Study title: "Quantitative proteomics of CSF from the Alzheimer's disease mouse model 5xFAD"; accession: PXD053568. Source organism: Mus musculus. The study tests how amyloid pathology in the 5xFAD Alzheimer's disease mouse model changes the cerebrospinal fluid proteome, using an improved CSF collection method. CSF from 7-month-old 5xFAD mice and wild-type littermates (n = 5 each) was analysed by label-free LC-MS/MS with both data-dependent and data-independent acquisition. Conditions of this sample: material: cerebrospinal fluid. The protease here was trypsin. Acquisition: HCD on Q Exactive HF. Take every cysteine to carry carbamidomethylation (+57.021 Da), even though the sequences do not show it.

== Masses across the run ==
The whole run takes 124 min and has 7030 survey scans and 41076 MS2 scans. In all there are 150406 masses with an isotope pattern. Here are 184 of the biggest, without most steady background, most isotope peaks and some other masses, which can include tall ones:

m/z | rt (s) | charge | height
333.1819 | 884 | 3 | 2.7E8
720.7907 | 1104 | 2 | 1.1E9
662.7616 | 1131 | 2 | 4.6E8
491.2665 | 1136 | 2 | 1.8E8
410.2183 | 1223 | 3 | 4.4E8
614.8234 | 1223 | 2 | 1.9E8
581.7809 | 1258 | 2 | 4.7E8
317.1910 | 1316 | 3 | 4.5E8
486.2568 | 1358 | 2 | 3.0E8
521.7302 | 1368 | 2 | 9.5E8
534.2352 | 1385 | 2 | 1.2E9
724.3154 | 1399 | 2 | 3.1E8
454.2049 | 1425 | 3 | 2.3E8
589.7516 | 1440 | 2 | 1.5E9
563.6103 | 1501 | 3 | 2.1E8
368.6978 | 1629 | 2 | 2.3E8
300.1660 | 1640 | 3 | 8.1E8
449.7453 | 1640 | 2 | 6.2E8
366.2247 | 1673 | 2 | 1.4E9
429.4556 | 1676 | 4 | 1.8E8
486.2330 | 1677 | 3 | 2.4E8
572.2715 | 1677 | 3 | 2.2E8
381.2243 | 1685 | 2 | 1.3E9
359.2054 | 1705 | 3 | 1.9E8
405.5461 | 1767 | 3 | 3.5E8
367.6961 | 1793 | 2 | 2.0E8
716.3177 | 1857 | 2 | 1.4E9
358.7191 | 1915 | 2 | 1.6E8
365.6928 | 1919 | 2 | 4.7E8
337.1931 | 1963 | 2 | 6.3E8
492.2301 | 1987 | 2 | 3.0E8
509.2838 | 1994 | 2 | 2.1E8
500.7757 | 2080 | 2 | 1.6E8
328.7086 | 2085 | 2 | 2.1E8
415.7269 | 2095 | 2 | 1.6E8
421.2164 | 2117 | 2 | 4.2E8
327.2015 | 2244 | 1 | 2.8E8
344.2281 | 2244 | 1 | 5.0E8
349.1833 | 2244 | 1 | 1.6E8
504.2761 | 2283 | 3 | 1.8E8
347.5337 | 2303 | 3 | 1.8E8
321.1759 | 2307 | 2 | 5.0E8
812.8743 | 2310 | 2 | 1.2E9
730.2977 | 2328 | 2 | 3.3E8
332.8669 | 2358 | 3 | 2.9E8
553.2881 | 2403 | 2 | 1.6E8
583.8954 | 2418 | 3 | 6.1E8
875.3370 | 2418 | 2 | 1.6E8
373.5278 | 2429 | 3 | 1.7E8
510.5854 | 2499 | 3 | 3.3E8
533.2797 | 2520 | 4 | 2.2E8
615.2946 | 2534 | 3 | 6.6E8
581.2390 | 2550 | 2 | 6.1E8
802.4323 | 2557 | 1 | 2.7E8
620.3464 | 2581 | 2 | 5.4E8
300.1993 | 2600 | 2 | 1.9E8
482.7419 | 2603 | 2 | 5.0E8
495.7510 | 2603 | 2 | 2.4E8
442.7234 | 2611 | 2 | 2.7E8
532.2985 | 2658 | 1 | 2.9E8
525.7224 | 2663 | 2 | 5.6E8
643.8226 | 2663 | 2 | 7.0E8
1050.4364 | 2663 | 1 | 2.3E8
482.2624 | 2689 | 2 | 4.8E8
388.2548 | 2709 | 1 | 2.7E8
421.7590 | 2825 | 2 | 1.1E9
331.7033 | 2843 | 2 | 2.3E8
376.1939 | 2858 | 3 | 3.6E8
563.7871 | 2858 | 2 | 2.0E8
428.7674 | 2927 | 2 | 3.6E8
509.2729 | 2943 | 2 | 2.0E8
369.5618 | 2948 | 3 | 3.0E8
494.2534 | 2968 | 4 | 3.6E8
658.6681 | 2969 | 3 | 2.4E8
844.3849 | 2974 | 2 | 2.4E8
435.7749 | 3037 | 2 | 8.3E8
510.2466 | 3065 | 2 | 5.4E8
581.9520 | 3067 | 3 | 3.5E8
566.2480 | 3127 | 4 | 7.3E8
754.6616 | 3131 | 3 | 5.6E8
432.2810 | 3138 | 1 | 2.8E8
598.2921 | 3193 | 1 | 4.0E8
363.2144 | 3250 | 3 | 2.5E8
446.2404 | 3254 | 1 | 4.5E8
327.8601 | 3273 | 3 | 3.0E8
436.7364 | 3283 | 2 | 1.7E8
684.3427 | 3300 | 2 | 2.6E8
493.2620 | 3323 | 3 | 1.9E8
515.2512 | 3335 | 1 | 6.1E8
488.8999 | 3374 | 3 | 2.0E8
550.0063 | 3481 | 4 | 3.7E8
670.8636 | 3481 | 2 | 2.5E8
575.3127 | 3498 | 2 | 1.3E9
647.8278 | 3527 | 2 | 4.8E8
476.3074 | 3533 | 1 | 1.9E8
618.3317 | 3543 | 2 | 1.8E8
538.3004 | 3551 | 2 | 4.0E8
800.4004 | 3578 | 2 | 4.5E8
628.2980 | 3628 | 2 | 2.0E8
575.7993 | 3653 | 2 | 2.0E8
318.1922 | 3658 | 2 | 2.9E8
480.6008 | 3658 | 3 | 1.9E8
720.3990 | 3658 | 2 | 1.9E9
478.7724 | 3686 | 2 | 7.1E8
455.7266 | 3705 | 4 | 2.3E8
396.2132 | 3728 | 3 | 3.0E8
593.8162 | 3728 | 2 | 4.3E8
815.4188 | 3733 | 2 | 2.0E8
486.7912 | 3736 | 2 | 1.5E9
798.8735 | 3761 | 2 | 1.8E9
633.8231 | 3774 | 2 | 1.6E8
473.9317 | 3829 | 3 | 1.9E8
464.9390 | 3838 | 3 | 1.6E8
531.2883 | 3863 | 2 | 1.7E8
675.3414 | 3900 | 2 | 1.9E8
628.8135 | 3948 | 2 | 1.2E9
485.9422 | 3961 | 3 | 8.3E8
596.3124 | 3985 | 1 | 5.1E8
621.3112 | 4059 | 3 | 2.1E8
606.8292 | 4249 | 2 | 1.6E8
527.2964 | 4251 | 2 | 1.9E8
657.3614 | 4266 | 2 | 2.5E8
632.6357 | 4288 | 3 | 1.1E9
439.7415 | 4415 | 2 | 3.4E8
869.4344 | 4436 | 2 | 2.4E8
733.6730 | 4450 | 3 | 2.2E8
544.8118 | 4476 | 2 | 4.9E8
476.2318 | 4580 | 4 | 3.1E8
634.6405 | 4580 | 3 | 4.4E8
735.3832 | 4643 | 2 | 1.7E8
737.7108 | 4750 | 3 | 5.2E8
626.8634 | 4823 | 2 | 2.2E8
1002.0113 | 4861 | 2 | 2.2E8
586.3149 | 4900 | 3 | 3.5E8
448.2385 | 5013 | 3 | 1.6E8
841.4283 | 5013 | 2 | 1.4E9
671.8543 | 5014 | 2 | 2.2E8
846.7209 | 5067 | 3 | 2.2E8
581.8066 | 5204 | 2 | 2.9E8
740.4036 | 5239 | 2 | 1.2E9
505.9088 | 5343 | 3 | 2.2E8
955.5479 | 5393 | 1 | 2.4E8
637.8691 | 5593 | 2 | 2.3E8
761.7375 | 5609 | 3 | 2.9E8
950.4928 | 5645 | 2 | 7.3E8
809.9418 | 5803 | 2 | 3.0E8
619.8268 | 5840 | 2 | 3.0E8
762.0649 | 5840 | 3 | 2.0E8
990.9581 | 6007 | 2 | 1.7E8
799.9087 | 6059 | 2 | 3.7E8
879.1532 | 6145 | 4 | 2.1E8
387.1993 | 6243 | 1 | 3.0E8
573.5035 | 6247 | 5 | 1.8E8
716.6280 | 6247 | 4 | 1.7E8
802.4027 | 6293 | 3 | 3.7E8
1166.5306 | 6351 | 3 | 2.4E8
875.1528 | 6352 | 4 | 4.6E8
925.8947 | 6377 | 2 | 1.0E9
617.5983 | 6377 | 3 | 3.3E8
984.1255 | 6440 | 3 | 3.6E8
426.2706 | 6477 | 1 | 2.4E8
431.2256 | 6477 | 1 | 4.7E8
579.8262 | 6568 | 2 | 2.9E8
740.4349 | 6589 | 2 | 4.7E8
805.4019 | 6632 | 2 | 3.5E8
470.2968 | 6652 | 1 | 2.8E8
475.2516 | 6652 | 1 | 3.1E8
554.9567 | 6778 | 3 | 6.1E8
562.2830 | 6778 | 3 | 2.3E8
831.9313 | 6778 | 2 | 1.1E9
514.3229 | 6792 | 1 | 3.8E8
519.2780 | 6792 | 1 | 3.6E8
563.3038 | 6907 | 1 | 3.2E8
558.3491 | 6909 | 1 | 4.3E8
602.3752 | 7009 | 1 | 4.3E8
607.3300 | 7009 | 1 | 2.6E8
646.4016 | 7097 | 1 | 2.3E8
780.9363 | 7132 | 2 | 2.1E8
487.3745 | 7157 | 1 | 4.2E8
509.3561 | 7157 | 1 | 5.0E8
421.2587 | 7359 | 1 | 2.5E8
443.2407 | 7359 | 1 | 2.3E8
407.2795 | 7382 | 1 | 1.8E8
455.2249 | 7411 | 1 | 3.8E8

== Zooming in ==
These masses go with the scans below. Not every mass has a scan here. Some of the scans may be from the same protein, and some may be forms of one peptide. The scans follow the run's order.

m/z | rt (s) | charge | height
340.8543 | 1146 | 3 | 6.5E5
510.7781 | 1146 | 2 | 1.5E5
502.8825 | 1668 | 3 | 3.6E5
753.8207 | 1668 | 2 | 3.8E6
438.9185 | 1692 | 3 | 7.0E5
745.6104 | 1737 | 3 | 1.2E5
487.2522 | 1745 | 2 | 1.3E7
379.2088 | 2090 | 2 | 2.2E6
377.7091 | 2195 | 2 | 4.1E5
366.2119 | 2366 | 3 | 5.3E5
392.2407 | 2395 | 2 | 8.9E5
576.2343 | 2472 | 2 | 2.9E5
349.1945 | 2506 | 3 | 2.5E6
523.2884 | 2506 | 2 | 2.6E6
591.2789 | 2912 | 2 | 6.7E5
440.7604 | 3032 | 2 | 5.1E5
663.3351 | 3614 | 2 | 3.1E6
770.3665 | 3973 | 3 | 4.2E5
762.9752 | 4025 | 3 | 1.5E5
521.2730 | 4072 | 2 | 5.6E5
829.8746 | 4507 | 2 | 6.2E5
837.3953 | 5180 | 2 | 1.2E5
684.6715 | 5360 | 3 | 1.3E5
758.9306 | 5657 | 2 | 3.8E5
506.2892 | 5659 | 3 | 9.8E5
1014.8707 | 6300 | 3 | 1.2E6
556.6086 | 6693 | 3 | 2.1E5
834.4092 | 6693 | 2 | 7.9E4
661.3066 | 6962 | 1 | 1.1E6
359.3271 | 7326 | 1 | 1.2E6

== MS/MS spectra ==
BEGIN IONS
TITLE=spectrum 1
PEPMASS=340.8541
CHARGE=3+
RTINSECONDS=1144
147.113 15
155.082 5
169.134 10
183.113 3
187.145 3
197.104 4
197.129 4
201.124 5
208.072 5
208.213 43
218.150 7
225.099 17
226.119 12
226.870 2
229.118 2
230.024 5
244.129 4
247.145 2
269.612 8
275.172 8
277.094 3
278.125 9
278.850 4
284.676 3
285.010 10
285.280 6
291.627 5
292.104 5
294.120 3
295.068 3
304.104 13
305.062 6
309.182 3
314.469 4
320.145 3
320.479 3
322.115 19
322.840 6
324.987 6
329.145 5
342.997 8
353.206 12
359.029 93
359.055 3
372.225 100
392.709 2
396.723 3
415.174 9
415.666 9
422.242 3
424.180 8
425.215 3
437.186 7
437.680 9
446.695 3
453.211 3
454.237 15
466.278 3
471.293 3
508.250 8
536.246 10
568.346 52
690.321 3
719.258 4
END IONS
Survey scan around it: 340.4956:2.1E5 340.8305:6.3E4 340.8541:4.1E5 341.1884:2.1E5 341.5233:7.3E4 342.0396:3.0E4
Proposed peptide: IDSHPVPGAK (0.99)
Assignments:
ion	m/z
y1	147.11
y2	218.15
y3	275.17
y4	372.23
y5	471.29
y6	568.35
y6 2+	284.68
y7 2+	353.21
y8 2+	396.72
y9 2+	454.24
b2	229.12
b4	453.21
a2	201.12
a4	425.22
int. PGA	226.12
int. PVPGA	422.24

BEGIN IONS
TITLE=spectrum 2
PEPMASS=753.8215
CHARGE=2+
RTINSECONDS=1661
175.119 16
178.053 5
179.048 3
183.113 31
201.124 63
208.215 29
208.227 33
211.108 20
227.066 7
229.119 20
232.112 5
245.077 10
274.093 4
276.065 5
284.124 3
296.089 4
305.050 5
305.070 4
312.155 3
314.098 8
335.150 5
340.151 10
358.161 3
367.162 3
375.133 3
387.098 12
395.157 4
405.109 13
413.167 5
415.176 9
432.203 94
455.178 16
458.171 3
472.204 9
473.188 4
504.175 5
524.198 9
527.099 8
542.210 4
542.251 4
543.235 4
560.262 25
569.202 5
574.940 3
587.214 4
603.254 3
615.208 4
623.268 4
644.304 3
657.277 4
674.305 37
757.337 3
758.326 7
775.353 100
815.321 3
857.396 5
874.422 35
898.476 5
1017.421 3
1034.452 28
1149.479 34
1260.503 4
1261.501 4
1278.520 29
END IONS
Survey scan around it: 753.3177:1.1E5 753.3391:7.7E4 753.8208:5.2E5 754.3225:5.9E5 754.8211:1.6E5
Proposed peptide: EVEDCVTNQPCR (0.99)
Assignments:
ion	m/z
y1	175.12
y2	335.15
y3	432.20
y4	560.26
y5	674.31
y6	775.35
y7	874.42
y8	1034.45
y9	1149.48
y10	1278.52
b2	229.12
b3	358.16
b4	473.19
y3-NH3	415.18
y4-H2O	542.25
y4-NH3	543.24
y5-NH3	657.28
y6-H2O	757.34
y6-NH3	758.33
y7-NH3	857.40
y8-NH3	1017.42
y10-H2O	1260.50
y10-NH3	1261.50
b2-H2O	211.11
b3-H2O	340.15
b4-H2O	455.18
b5-H2O	615.21
b7-H2O	815.32
a2	201.12
int. ED-H2O	227.07
int. ED	245.08
int. DC	276.07
int. DCV	375.13
int. EDC-H2O	387.10
int. EDC	405.11
int. VEDC	504.18

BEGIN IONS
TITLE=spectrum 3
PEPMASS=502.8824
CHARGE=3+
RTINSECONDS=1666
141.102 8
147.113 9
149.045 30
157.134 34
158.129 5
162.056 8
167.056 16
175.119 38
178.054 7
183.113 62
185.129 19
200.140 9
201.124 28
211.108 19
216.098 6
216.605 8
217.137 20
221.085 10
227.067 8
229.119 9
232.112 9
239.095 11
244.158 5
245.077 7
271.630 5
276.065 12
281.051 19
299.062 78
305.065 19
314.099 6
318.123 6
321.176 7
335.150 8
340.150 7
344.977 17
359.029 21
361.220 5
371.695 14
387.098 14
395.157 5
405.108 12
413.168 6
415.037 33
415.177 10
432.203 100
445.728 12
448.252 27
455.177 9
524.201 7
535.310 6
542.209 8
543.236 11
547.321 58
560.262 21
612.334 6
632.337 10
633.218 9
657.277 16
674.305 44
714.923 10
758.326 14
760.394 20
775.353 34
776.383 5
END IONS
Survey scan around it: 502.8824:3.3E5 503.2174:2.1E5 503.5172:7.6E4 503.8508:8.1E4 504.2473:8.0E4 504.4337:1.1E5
Same neutral mass as scan 2, in a different charge state and at about the same time. Recurring here: scan 2's b2, y1, y2, y3, y4, y5 and y6.
Proposed peptide: EVEDCVTNQPCR (0.99)
Assignments:
ion	m/z
y1	175.12
y2	335.15
y3	432.20
y3 2+	216.61
y4	560.26
y5	674.31
y6	775.35
b2	229.12
b5	633.22
y2-NH3	318.12
y3-NH3	415.18
y4-NH3	543.24
y5-NH3	657.28
y6-NH3	758.33
b2-H2O	211.11
b3-H2O	340.15
b4-H2O	455.18
a2	201.12
int. EDC-H2O	387.10
int. EDC	405.11

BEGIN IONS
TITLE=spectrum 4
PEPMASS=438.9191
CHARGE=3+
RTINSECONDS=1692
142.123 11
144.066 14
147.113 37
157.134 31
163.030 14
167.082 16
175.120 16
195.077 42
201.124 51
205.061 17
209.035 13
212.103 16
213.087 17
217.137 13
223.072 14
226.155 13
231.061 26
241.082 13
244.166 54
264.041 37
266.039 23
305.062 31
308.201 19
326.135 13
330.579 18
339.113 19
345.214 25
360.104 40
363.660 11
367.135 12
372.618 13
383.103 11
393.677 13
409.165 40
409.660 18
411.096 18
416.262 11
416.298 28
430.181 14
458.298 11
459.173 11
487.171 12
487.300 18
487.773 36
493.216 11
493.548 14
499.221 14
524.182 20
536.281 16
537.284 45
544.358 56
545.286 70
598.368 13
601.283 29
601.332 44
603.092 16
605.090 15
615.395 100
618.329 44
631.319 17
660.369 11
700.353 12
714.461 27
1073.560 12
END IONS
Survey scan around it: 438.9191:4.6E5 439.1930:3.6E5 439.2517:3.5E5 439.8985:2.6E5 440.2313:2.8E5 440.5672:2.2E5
Proposed peptide: LKDDEVAQLRK (0.99)
Assignments:
ion	m/z
y1	147.11
y3	416.30
y4	544.36
y5	615.40
y5 2+	308.20
y6	714.46
y9	1073.56
y9 2+	537.28
y10 2+	601.33
b5	601.28
b6	700.35
y5-NH3	598.37
int. DDE	360.10
int. DDEV	459.17

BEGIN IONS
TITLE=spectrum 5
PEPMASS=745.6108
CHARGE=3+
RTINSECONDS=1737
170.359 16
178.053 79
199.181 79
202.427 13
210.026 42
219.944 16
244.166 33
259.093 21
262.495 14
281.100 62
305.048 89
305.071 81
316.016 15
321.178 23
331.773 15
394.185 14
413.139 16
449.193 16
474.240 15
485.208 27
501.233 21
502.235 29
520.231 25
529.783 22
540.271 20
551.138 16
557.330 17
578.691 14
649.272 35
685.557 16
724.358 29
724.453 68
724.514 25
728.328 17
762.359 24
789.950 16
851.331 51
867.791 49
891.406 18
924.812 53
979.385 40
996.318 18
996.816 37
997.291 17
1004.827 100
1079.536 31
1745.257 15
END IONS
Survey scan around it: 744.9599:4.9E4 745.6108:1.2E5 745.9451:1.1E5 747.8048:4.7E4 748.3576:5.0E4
Proposed peptide: LLCNGDNDCGDQSDEANCR and a sodium ion in place of a proton (+21.982 Da), position not fixed by the fragments (0.40)
Assignments:
ion	m/z
y3	449.19
y4	520.23
y5	649.27
y7	851.33
y8	979.39
y15 2+	867.79
y16 2+	924.81
y17 2+	1004.83
y17-NH3 2+	996.32
a2	199.18
y17-NH3 2+ 13C	996.82

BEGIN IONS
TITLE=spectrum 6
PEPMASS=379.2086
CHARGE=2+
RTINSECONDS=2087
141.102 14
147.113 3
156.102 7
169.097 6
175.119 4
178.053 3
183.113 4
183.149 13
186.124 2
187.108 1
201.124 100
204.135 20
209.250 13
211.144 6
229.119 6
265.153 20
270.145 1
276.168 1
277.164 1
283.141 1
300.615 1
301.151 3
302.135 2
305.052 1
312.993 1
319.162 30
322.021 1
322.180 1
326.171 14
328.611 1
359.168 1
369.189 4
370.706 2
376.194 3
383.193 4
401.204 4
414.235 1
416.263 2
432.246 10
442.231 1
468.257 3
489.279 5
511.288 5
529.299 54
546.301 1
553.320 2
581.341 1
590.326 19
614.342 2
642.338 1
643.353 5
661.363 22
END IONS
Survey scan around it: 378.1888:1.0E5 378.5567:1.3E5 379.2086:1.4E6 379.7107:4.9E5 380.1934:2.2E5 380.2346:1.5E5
Proposed peptide: DIPIDGK (0.98)
Assignments:
ion	m/z
y1	147.11
y2	204.14
y3	319.16
y4	432.25
y5	529.30
y5 2+	265.15
b2	229.12
b3	326.17
y2-H2O	186.12
y2-NH3	187.11
y3-H2O	301.15
y3-NH3	302.14
y4-H2O	414.24
y5-H2O	511.29
a2	201.12
int. IP-CO	183.15
int. IP	211.14
int. PIDG	383.19
Likely interfering peptide: RPDVLHQLR (3+, m/z 378.56): y1 175.12, b3 369.19, y3 416.26, b4 468.26, y4 553.32, b5 581.34

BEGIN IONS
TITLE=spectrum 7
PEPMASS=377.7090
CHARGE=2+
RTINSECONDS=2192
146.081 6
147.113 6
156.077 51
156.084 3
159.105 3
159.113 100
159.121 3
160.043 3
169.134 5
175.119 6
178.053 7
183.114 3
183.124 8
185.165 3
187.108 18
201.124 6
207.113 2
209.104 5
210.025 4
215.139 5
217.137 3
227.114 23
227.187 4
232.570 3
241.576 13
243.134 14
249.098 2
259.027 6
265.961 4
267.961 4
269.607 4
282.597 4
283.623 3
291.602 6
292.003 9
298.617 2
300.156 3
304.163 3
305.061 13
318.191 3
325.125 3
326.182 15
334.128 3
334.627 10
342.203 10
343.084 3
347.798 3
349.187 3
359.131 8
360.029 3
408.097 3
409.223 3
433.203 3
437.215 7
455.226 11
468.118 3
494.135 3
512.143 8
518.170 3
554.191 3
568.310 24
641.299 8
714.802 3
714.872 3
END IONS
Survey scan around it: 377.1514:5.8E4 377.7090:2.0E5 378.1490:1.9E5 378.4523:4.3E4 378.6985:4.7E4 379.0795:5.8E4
Proposed peptide: SVLEVAH (0.98)
Assignments:
ion	m/z
y1	156.08
y2	227.11
y3	326.18
y4	455.23
y5	568.31
b2	187.11
y2-H2O	209.10
y4-H2O	437.22
a2	159.11
int. LE-CO	215.14
int. LE	243.13
int. EVA	300.16
int. VLE	342.20

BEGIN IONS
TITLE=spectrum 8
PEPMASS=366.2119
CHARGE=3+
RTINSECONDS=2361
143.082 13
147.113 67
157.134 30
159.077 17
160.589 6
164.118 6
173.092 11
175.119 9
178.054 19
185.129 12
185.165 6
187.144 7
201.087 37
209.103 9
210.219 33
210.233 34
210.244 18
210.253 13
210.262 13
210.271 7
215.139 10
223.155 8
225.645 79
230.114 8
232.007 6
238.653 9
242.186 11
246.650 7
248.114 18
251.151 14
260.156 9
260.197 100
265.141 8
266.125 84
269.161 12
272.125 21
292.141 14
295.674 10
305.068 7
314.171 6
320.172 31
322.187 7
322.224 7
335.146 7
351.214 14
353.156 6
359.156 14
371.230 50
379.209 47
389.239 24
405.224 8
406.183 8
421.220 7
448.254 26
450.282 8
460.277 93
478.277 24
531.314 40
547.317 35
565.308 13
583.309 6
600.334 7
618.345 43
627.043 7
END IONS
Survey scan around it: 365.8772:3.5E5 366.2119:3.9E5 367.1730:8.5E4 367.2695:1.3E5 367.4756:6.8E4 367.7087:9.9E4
Proposed peptide: GAHLVSAAELK isolated at M+1 (0.99)
Assignments:
ion	m/z
y1	147.11
y2	260.20
y3	389.24
y4	460.28
y5	531.31
y6	618.35
b3	266.13
b4	379.21
b5	478.28
b6	565.31
y2-H2O	242.19
y3-H2O	371.23
y6-H2O	600.33
b3-H2O	248.11
a4	351.21
a5	450.28
int. AA	143.08
int. SA	159.08
int. AE-CO	173.09
int. AE	201.09
int. AH	209.10
int. HL-CO	223.16
int. SAA	230.11
int. HL	251.15
int. AAE	272.13
int. AEL	314.17
int. AHL	322.19
int. SAAE	359.16

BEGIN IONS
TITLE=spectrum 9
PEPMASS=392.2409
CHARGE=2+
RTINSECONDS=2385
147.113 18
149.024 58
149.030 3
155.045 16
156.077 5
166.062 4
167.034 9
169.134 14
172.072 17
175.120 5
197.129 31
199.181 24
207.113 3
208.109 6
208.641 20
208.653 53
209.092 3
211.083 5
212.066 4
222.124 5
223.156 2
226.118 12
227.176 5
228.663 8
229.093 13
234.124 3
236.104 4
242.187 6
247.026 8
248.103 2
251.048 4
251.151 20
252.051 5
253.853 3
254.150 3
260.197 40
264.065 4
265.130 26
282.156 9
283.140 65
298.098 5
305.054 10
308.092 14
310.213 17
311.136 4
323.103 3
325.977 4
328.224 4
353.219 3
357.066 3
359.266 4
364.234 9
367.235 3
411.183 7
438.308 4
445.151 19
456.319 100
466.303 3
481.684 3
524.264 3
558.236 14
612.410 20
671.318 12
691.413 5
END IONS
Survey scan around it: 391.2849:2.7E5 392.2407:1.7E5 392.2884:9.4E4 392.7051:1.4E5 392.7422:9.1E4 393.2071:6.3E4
Proposed peptide: GNGVPVLK (0.99)
Assignments:
ion	m/z
y1	147.11
y2	260.20
y3	359.27
y4	456.32
y4 2+	228.66
y6	612.41
b2	172.07
b3	229.09
y2-H2O	242.19
y4-H2O	438.31
b2-NH3	155.05
b3-H2O	211.08
b3-NH3	212.07
b4-NH3	311.14
int. GVP	254.15
int. PVL	310.21
int. GVPV	353.22

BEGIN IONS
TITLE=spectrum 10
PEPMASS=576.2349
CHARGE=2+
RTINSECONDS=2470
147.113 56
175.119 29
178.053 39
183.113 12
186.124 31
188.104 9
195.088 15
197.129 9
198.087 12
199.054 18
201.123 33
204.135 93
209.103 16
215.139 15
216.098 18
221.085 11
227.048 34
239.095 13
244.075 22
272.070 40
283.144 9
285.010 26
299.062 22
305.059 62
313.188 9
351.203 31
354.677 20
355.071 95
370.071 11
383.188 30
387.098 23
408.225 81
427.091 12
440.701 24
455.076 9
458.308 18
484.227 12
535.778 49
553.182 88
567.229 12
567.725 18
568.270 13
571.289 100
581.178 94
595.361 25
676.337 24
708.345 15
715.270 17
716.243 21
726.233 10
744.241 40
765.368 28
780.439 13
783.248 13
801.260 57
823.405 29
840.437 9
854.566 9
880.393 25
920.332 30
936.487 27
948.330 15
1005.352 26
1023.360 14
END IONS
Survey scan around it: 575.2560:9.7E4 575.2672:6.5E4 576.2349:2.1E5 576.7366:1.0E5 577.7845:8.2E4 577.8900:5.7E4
Proposed peptide: CQ[Ammonia-loss]DGHYGFGK (0.90)
Assignments:
ion	m/z
y1	147.11
y2	204.14
y3	351.20
y4	408.23
y5	571.29
y6	708.35
y6 2+	354.68
y7	765.37
y7 2+	383.19
y8	880.39
y8 2+	440.70
b2	272.07
b3	387.10
b5	581.18
b6	744.24
b7	801.26
b8	948.33
b9	1005.35
y2-H2O	186.12
b3-NH3	370.07
b4-NH3	427.09
b6-H2O	726.23
b7-H2O	783.25
a2	244.08
a5	553.18
a6	716.24
a8	920.33
prec-H2O 2+	567.23
prec-NH3 2+	567.73
int. GH	195.09

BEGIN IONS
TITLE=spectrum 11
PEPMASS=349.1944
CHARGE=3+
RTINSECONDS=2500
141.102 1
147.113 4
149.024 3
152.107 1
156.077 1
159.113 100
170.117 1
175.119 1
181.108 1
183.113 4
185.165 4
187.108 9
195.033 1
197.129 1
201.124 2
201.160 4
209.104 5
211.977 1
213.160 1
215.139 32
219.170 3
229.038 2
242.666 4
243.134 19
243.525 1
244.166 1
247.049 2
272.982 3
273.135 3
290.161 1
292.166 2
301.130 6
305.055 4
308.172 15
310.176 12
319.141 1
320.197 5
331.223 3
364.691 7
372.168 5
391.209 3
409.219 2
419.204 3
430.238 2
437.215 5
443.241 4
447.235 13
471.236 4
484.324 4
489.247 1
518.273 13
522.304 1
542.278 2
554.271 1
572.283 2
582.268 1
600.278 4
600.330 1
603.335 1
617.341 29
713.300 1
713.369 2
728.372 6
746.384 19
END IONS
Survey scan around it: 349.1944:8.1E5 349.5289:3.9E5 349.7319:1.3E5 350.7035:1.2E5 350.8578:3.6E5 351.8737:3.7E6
Relative to scan 7, this peptide measures about 291.16 Da heavier. Shared peaks include scan 7's b2. Shifted by that mass: scan 7's y1 to 447.24 (y3 here), y2 to 518.27 (y4 here), y3 to 617.34 (y5 here), y4 to 746.38 (y6 here).
Proposed peptide: SVLEVAHYK (0.99)
Assignments:
ion	m/z
y1	147.11
y2	310.18
y3	447.24
y4	518.27
y5	617.34
y6	746.38
y7 2+	430.24
b2	187.11
y2-H2O	292.17
y6-H2O	728.37
y6-H2O 2+	364.69
a2	159.11
int. AH-CO	181.11
int. VL-CO	185.17
int. AH	209.10
int. VL	213.16
int. LE-CO	215.14
int. LE	243.13
int. HY-CO	273.14
int. HY	301.13
int. VAH	308.17
int. AHY	372.17
int. EVAH	437.22
int. VAHY	471.24

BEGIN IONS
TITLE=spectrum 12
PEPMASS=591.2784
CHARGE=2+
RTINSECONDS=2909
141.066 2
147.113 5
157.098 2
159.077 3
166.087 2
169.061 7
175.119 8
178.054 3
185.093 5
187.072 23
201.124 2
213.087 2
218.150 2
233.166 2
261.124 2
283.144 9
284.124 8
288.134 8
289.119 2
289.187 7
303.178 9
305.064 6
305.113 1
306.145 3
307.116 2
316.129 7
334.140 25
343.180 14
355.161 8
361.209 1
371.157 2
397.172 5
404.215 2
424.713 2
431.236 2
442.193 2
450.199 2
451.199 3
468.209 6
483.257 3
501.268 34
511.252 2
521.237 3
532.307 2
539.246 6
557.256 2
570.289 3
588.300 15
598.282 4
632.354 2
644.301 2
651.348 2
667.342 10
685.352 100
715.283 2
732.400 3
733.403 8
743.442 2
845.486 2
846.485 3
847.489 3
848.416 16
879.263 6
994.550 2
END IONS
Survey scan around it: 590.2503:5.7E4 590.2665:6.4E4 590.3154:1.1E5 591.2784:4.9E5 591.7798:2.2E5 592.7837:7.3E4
Proposed peptide: EGFYPSPDAAK (0.99)
Assignments:
ion	m/z
y1	147.11
y2	218.15
y3	289.19
y4	404.22
y5	501.27
y6	588.30
y7	685.35
y7 2+	343.18
y8	848.42
y8 2+	424.71
b2	187.07
b3	334.14
y2-NH3	201.12
y5-H2O	483.26
y6-H2O	570.29
y7-H2O	667.34
b2-H2O	169.06
b3-H2O	316.13
a2	159.08
a3	306.15
int. PS-CO	157.10
int. PS	185.09
int. PD	213.09
int. YP	261.12
int. PDA	284.12
int. PDAA	355.16
int. SPDA	371.16
int. PSPD	397.17
int. PSPDA	468.21
int. PSPDAA	539.25

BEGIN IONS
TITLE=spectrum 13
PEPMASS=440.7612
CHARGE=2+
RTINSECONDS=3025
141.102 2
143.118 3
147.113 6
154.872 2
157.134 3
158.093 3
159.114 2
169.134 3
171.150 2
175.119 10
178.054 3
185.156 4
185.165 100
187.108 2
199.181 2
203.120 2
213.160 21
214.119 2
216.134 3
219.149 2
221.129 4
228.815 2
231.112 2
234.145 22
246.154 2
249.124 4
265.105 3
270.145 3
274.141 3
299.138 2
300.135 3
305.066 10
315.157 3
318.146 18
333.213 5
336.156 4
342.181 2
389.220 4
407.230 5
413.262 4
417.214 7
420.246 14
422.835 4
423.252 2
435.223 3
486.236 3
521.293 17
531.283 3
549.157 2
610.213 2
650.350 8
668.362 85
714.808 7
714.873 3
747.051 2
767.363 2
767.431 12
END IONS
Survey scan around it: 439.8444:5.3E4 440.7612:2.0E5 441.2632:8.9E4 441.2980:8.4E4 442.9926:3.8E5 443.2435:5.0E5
Proposed peptide: LVFTSVSK (0.99)
Assignments:
ion	m/z
y1	147.11
y2	234.15
y3	333.21
y4	420.25
y5	521.29
y6	668.36
y7	767.43
b2	213.16
y2-H2O	216.13
y6-H2O	650.35
a2	185.17
int. SV-CO	159.11
int. SV	187.11
int. FT-CO	221.13
int. FT-H2O	231.11
int. FT	249.12
int. SVS	274.14
int. FTS-H2O	318.15
int. FTS	336.16
int. VFTS	435.22

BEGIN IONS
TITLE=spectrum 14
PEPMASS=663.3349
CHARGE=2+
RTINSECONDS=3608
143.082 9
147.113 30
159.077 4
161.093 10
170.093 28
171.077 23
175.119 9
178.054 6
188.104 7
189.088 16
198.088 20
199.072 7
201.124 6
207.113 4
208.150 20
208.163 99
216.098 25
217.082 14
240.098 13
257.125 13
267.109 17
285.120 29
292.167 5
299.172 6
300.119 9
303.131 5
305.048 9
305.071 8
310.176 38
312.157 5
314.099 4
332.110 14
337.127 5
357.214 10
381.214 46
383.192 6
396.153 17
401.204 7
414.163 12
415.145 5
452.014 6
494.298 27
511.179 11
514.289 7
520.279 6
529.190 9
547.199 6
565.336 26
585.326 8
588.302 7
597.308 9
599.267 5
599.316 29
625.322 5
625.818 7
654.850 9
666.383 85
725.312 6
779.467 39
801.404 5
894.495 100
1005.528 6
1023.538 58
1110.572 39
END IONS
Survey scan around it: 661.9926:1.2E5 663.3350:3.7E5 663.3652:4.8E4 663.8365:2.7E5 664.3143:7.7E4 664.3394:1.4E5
Proposed peptide: GGTSEDITALAYK (0.99)
Assignments:
ion	m/z
y1	147.11
y2	310.18
y3	381.21
y4	494.30
y5	565.34
y6	666.38
y7	779.47
y8	894.50
y9	1023.54
y10	1110.57
b3	216.10
b4	303.13
b6	547.20
y2-H2O	292.17
y9-H2O	1005.53
y11-H2O 2+	597.31
y12-H2O 2+	625.82
b3-H2O	198.09
b4-H2O	285.12
b5-H2O	414.16
b6-H2O	529.19
a3	188.10
int. GT	159.08
int. TS-CO	161.09
int. TS-H2O	171.08
int. TS	189.09
int. SE-H2O	199.07
int. SE	217.08
int. SED-H2O	314.10
int. SED	332.11
int. TALA	357.21
int. DITA	401.20

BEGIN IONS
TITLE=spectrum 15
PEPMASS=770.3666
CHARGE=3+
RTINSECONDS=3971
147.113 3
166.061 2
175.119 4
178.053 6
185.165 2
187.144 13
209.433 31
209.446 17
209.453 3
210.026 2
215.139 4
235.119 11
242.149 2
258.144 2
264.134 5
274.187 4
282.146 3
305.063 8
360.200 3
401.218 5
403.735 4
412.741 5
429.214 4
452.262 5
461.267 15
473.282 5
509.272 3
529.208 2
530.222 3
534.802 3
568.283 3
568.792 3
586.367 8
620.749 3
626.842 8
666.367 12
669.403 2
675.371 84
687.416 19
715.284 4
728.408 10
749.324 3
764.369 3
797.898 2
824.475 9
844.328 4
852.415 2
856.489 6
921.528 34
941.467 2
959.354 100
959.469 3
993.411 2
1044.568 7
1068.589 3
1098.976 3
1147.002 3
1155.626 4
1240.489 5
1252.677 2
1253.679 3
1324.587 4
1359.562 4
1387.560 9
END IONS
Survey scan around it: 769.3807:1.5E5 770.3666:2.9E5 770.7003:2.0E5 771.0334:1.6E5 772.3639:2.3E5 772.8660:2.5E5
Proposed peptide: DEERPCGDPPSFPHTILQGR isolated at M+1 (0.99)
Assignments:
ion	m/z
y1	175.12
y3	360.20
y4	473.28
y5	586.37
y6	687.42
y7	824.48
y7 2+	412.74
y8	921.53
y8 2+	461.27
y9	1068.59
y9 2+	534.80
y10	1155.63
y11	1252.68
y11 2+	626.84
y12 2+	675.37
b4	530.22
b7	844.33
b8	959.35
b11	1240.49
b11 2+	620.75
b12	1387.56
y6-H2O	669.40
y7-H2O 2+	403.74
y8-H2O 2+	452.26
y12-H2O 2+	666.37
y17-NH3 2+	959.47
a12	1359.56
int. TI-CO	187.14
int. TI	215.14
int. PH	235.12
int. LQ	242.15
int. PPS-H2O	264.13
int. PPS	282.15
int. PPSF	429.21
y11 13C	1253.68

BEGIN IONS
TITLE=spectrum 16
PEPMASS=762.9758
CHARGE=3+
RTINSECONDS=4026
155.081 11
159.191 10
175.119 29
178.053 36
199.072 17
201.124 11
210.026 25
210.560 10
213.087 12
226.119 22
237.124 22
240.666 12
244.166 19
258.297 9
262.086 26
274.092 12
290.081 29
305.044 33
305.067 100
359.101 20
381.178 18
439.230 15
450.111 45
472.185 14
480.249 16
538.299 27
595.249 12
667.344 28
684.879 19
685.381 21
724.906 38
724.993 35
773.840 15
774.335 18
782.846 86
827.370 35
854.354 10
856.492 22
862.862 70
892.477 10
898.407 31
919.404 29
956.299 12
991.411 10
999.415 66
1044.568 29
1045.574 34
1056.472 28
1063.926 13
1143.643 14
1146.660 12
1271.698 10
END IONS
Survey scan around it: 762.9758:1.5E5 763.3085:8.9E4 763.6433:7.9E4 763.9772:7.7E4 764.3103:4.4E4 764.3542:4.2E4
Proposed peptide: unidentified

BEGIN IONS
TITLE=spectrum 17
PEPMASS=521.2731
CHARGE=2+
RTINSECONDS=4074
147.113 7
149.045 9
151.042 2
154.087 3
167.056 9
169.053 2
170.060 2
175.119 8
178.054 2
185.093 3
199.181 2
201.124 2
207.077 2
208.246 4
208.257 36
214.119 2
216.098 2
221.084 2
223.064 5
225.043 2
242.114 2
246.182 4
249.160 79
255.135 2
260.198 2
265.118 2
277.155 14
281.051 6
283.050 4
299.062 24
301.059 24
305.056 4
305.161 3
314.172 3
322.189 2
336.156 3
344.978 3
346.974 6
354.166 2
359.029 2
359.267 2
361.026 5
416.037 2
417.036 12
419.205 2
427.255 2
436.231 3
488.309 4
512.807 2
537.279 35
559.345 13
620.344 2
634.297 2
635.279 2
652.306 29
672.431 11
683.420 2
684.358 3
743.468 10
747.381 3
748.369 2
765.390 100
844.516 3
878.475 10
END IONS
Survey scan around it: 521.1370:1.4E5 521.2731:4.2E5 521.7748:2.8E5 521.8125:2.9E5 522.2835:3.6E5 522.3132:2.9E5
Proposed peptide: YILDTNFR (0.99)
Assignments:
ion	m/z
y1	175.12
y2	322.19
y3	436.23
y4	537.28
y5	652.31
y6	765.39
y7	878.48
b2	277.16
y2-NH3	305.16
y3-NH3	419.21
y5-H2O	634.30
y5-NH3	635.28
y6-H2O	747.38
y6-NH3	748.37
a2	249.16
int. TN	216.10

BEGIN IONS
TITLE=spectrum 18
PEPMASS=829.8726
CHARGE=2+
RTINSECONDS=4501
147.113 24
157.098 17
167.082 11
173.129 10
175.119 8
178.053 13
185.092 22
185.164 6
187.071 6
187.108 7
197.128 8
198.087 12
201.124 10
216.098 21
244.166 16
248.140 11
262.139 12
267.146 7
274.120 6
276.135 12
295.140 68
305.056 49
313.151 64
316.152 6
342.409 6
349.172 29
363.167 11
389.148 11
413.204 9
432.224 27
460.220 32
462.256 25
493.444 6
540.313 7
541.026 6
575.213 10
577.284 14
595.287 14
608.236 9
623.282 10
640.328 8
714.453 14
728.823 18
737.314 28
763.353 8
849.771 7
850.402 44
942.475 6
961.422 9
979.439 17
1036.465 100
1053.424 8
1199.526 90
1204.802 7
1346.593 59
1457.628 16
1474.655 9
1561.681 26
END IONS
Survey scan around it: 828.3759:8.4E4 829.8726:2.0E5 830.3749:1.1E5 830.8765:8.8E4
Proposed peptide: PSQFYGELCDLSDK (0.99)
Assignments:
ion	m/z
y1	147.11
y2	262.14
y3	349.17
y4	462.26
y5	577.28
y6	737.31
y7	850.40
y8	979.44
y9	1036.47
y10	1199.53
y11	1346.59
y12	1474.66
y13	1561.68
b2	185.09
b3	313.15
b4	460.22
b5	623.28
y8-H2O	961.42
y12-NH3	1457.63
y12-H2O 2+	728.82
b2-H2O	167.08
b3-H2O	295.14
a2	157.10
a4	432.22
a5	595.29
int. LS-CO	173.13
int. GE	187.07
int. SQ-H2O	198.09
int. LS	201.12
int. SQ	216.10
int. QF-CO	248.14
int. LC	274.12
int. QF	276.14
int. DLS	316.15
int. SQF	363.17
int. LCD	389.15

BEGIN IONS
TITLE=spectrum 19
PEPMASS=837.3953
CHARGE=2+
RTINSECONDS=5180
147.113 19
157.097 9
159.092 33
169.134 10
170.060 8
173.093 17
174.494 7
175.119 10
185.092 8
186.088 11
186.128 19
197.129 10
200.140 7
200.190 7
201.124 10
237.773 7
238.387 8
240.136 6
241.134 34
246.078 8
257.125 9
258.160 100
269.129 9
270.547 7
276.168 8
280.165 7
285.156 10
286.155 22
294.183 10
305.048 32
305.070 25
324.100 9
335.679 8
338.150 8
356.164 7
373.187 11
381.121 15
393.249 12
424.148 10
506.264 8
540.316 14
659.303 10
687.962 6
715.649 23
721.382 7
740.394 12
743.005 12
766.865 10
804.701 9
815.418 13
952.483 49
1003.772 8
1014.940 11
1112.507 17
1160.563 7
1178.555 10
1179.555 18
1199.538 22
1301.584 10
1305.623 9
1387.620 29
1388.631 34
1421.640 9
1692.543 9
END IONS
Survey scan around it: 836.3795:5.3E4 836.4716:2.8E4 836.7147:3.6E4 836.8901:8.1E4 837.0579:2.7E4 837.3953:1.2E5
Proposed peptide: WVSTSCPDAEFVFK isolated at M+1 (0.99)
Assignments:
ion	m/z
y1	147.11
y2	294.18
y3	393.25
y4	540.32
y6	740.39
y8	952.48
y9	1112.51
y10	1199.54
y12	1387.62
b2	286.16
b3	373.19
a2	258.16
int. PDAEFV	659.30
Imm-W	159.09
y12 13C	1388.63

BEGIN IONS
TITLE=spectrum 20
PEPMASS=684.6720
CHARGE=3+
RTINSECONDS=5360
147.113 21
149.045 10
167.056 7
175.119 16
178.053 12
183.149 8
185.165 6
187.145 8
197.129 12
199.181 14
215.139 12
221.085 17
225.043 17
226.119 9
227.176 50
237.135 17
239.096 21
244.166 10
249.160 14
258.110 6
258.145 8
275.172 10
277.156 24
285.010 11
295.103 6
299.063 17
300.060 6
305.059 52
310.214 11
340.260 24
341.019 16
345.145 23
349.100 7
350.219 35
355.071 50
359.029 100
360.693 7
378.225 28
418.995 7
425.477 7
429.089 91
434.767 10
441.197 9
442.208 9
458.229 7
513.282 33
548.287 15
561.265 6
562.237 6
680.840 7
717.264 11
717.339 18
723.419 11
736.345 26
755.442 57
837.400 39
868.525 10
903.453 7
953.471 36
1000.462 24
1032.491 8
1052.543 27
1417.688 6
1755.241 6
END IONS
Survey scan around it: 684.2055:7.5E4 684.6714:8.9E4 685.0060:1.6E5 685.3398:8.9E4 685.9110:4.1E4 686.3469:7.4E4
Proposed peptide: VHLYPIDDVYTGMCLQK (0.99)
Assignments:
ion	m/z
y1	147.11
y2	275.17
y4	548.29
y6	736.35
y7	837.40
y8	1000.46
b2	237.14
b3	350.22
b4	513.28
b6	723.42
b8	953.47
b9	1052.54
y2-NH3	258.15
int. GMC	349.10
int. PIDD	441.20

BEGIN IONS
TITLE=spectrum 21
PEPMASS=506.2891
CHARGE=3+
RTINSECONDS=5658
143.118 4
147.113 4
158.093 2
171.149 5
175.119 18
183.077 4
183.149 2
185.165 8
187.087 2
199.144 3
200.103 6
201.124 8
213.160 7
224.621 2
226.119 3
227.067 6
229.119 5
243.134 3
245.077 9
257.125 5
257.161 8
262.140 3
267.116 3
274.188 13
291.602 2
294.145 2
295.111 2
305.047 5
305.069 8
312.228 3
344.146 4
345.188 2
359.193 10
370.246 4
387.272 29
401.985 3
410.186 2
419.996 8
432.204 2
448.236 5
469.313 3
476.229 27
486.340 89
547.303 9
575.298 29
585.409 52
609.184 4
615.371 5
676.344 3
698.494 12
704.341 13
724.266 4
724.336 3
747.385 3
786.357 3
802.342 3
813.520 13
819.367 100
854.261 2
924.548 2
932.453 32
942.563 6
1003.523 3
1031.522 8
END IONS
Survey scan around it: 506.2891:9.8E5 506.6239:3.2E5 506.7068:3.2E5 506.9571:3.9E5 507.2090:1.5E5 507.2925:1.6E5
Proposed peptide: RSTMVEDLVVLVR (0.99)
Assignments:
ion	m/z
y1	175.12
y2	274.19
y3	387.27
y4	486.34
y5	585.41
y6	698.49
y7	813.52
y8	942.56
b3	345.19
b4	476.23
b5	575.30
b6	704.34
b7	819.37
b7 2+	410.19
b8	932.45
b9	1031.52
y1-NH3	158.09
y2-NH3	257.16
y3-NH3	370.25
y4-NH3	469.31
y8-H2O	924.55
b7-NH3	802.34
a4	448.24
a5	547.30
a6	676.34
a9	1003.52
int. VV-CO	171.15
int. LV-CO	185.17
int. VV	199.14
int. VE-CO	201.12
int. LV	213.16
int. ED-H2O	227.07
int. VE	229.12
int. ED	245.08
int. LVV	312.23
int. VED	344.15

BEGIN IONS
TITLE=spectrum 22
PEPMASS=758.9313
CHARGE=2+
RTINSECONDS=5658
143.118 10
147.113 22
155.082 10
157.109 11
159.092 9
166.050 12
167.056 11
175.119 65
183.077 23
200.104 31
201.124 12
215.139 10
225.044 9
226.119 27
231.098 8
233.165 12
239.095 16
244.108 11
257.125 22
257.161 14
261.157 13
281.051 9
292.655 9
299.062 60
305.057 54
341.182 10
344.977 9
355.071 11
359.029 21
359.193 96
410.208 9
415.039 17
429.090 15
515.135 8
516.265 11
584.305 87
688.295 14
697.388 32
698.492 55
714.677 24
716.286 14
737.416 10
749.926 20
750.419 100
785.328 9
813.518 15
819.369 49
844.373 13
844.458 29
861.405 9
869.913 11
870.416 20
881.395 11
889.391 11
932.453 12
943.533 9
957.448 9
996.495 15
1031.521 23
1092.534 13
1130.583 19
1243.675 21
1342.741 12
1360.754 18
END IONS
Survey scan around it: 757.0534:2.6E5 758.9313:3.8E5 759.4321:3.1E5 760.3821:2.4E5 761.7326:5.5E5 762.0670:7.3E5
The same neutral mass as scan 21, at another charge and at about the same time. The peaks in common include scan 21's b7, b8, b9, y1, y6 and y7.
Proposed peptide: RSTMVEDLVVLVR (0.99)
Assignments:
ion	m/z
y1	175.12
y6	698.49
y7	813.52
y12	1360.75
b7	819.37
b8	932.45
b9	1031.52
b9 2+	516.27
b10	1130.58
b11	1243.68
b12	1342.74
y1-H2O	157.11
y2-NH3	257.16
prec-H2O 2+	749.93
prec-NH3 2+	750.42

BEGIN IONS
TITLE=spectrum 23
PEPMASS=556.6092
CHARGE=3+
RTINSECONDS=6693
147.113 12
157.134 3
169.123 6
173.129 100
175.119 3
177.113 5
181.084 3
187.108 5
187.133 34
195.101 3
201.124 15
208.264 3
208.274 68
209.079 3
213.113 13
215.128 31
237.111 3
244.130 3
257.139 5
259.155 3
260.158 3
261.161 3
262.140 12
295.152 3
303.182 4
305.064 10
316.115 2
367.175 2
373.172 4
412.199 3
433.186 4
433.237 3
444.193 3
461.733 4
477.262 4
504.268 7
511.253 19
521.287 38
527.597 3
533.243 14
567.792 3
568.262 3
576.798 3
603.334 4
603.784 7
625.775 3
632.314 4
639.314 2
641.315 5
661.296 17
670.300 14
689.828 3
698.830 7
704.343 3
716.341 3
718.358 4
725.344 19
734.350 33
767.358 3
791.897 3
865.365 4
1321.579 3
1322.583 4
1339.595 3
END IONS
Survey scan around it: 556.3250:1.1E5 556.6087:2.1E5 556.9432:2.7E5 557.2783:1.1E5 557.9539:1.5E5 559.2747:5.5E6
Proposed peptide: SLADELALVDVLEDK and a calcium ion in place of two protons (+37.947 Da), position not fixed by the fragments (0.90)
Assignments:
ion	m/z
y1	147.11
y2	262.14
y4	504.27
y5	603.33
y6	718.36
y11 2+	641.32
y12 2+	698.83
y13 2+	734.35
y14 3+	527.60
b2	201.12
y2-H2O	244.13
y3-H2O	373.17
y11-H2O 2+	632.31
y12-H2O 2+	689.83
y13-H2O 2+	725.34
a2	173.13

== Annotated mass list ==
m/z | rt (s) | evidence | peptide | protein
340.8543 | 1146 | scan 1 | IDSHPVPGAK | Susd5
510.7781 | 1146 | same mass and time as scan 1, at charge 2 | IDSHPVPGAK | Susd5
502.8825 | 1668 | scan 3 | EVEDCVTNQPCR | C8b
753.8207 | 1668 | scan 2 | EVEDCVTNQPCR | C8b
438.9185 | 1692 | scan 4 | LKDDEVAQLRK | Ldhb
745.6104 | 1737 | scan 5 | LLCNGDNDCGDQSDEANCR + a sodium ion in place of a proton (+21.982 Da) (site open) (only a guess) | C8b, if the peptide is right
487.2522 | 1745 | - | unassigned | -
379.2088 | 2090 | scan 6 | DIPIDGK | C8b
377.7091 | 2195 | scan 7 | SVLEVAH | C8b
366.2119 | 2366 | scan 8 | GAHLVSAAELK isolated at M+1 | Susd5
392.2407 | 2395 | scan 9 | GNGVPVLK | C8b
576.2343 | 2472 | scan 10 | CQ[Ammonia-loss]DGHYGFGK | Megf9
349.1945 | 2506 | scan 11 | SVLEVAHYK | C8b
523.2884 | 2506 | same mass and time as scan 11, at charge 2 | SVLEVAHYK | C8b
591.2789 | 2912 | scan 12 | EGFYPSPDAAK | Megf9
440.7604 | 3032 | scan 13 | LVFTSVSK | Susd5
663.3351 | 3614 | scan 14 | GGTSEDITALAYK | C8b
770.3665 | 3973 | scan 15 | DEERPCGDPPSFPHTILQGR isolated at M+1 | Susd5
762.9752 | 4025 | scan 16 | unassigned | -
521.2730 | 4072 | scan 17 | YILDTNFR | C8b
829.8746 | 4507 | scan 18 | PSQFYGELCDLSDK | C8b
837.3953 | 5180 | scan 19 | WVSTSCPDAEFVFK isolated at M+1 | B3GNT2
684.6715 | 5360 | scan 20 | VHLYPIDDVYTGMCLQK | B3GNT2
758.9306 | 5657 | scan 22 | RSTMVEDLVVLVR | C8b
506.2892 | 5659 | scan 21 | RSTMVEDLVVLVR | C8b
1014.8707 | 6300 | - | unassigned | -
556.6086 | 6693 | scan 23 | SLADELALVDVLEDK plus a calcium ion in place of two protons (+37.947 Da), site not determined | Ldhb
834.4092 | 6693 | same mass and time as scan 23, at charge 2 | SLADELALVDVLEDK and a calcium ion in place of two protons (+37.947 Da), position not fixed by the fragments | Ldhb
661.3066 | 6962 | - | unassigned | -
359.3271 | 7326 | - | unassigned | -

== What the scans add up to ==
- Scans 1, 8, 13 and 15: 4 peptides of Sushi domain containing 5 (Susd5, G3UW60). These scans cover residues 61-71, 114-123, 131-150 and 246-253 of its 619 residues.
- Scans 2, 3, 6, 7, 9, 11, 14, 17, 18, 21 and 22: 9 peptides of Complement component C8 beta chain (C8b, Q8BH35). These scans cover residues 91-116, 203-210, 296-304, 415-440, 509-516 and 540-546 of its 589 residues. Scan 5 may belong here too.
- Scans 4 and 23: 2 peptides of L-lactate dehydrogenase B chain (Ldhb, P16125). These scans cover residues 44-58 and 309-319 of its 334 residues.
- Scans 10 and 12: 2 peptides of Multiple epidermal growth factor-like domains protein 9 (Megf9, Q8BH27). These scans cover residues 284-293 and 332-342 of its 600 residues.
- Scans 19 and 20: 2 peptides of N-acetyllactosaminide beta-1,3-N-acetylglucosaminyltransferase 2 (B3GNT2, Q9Z222). These scans cover residues 230-243 and 326-342 of its 397 residues.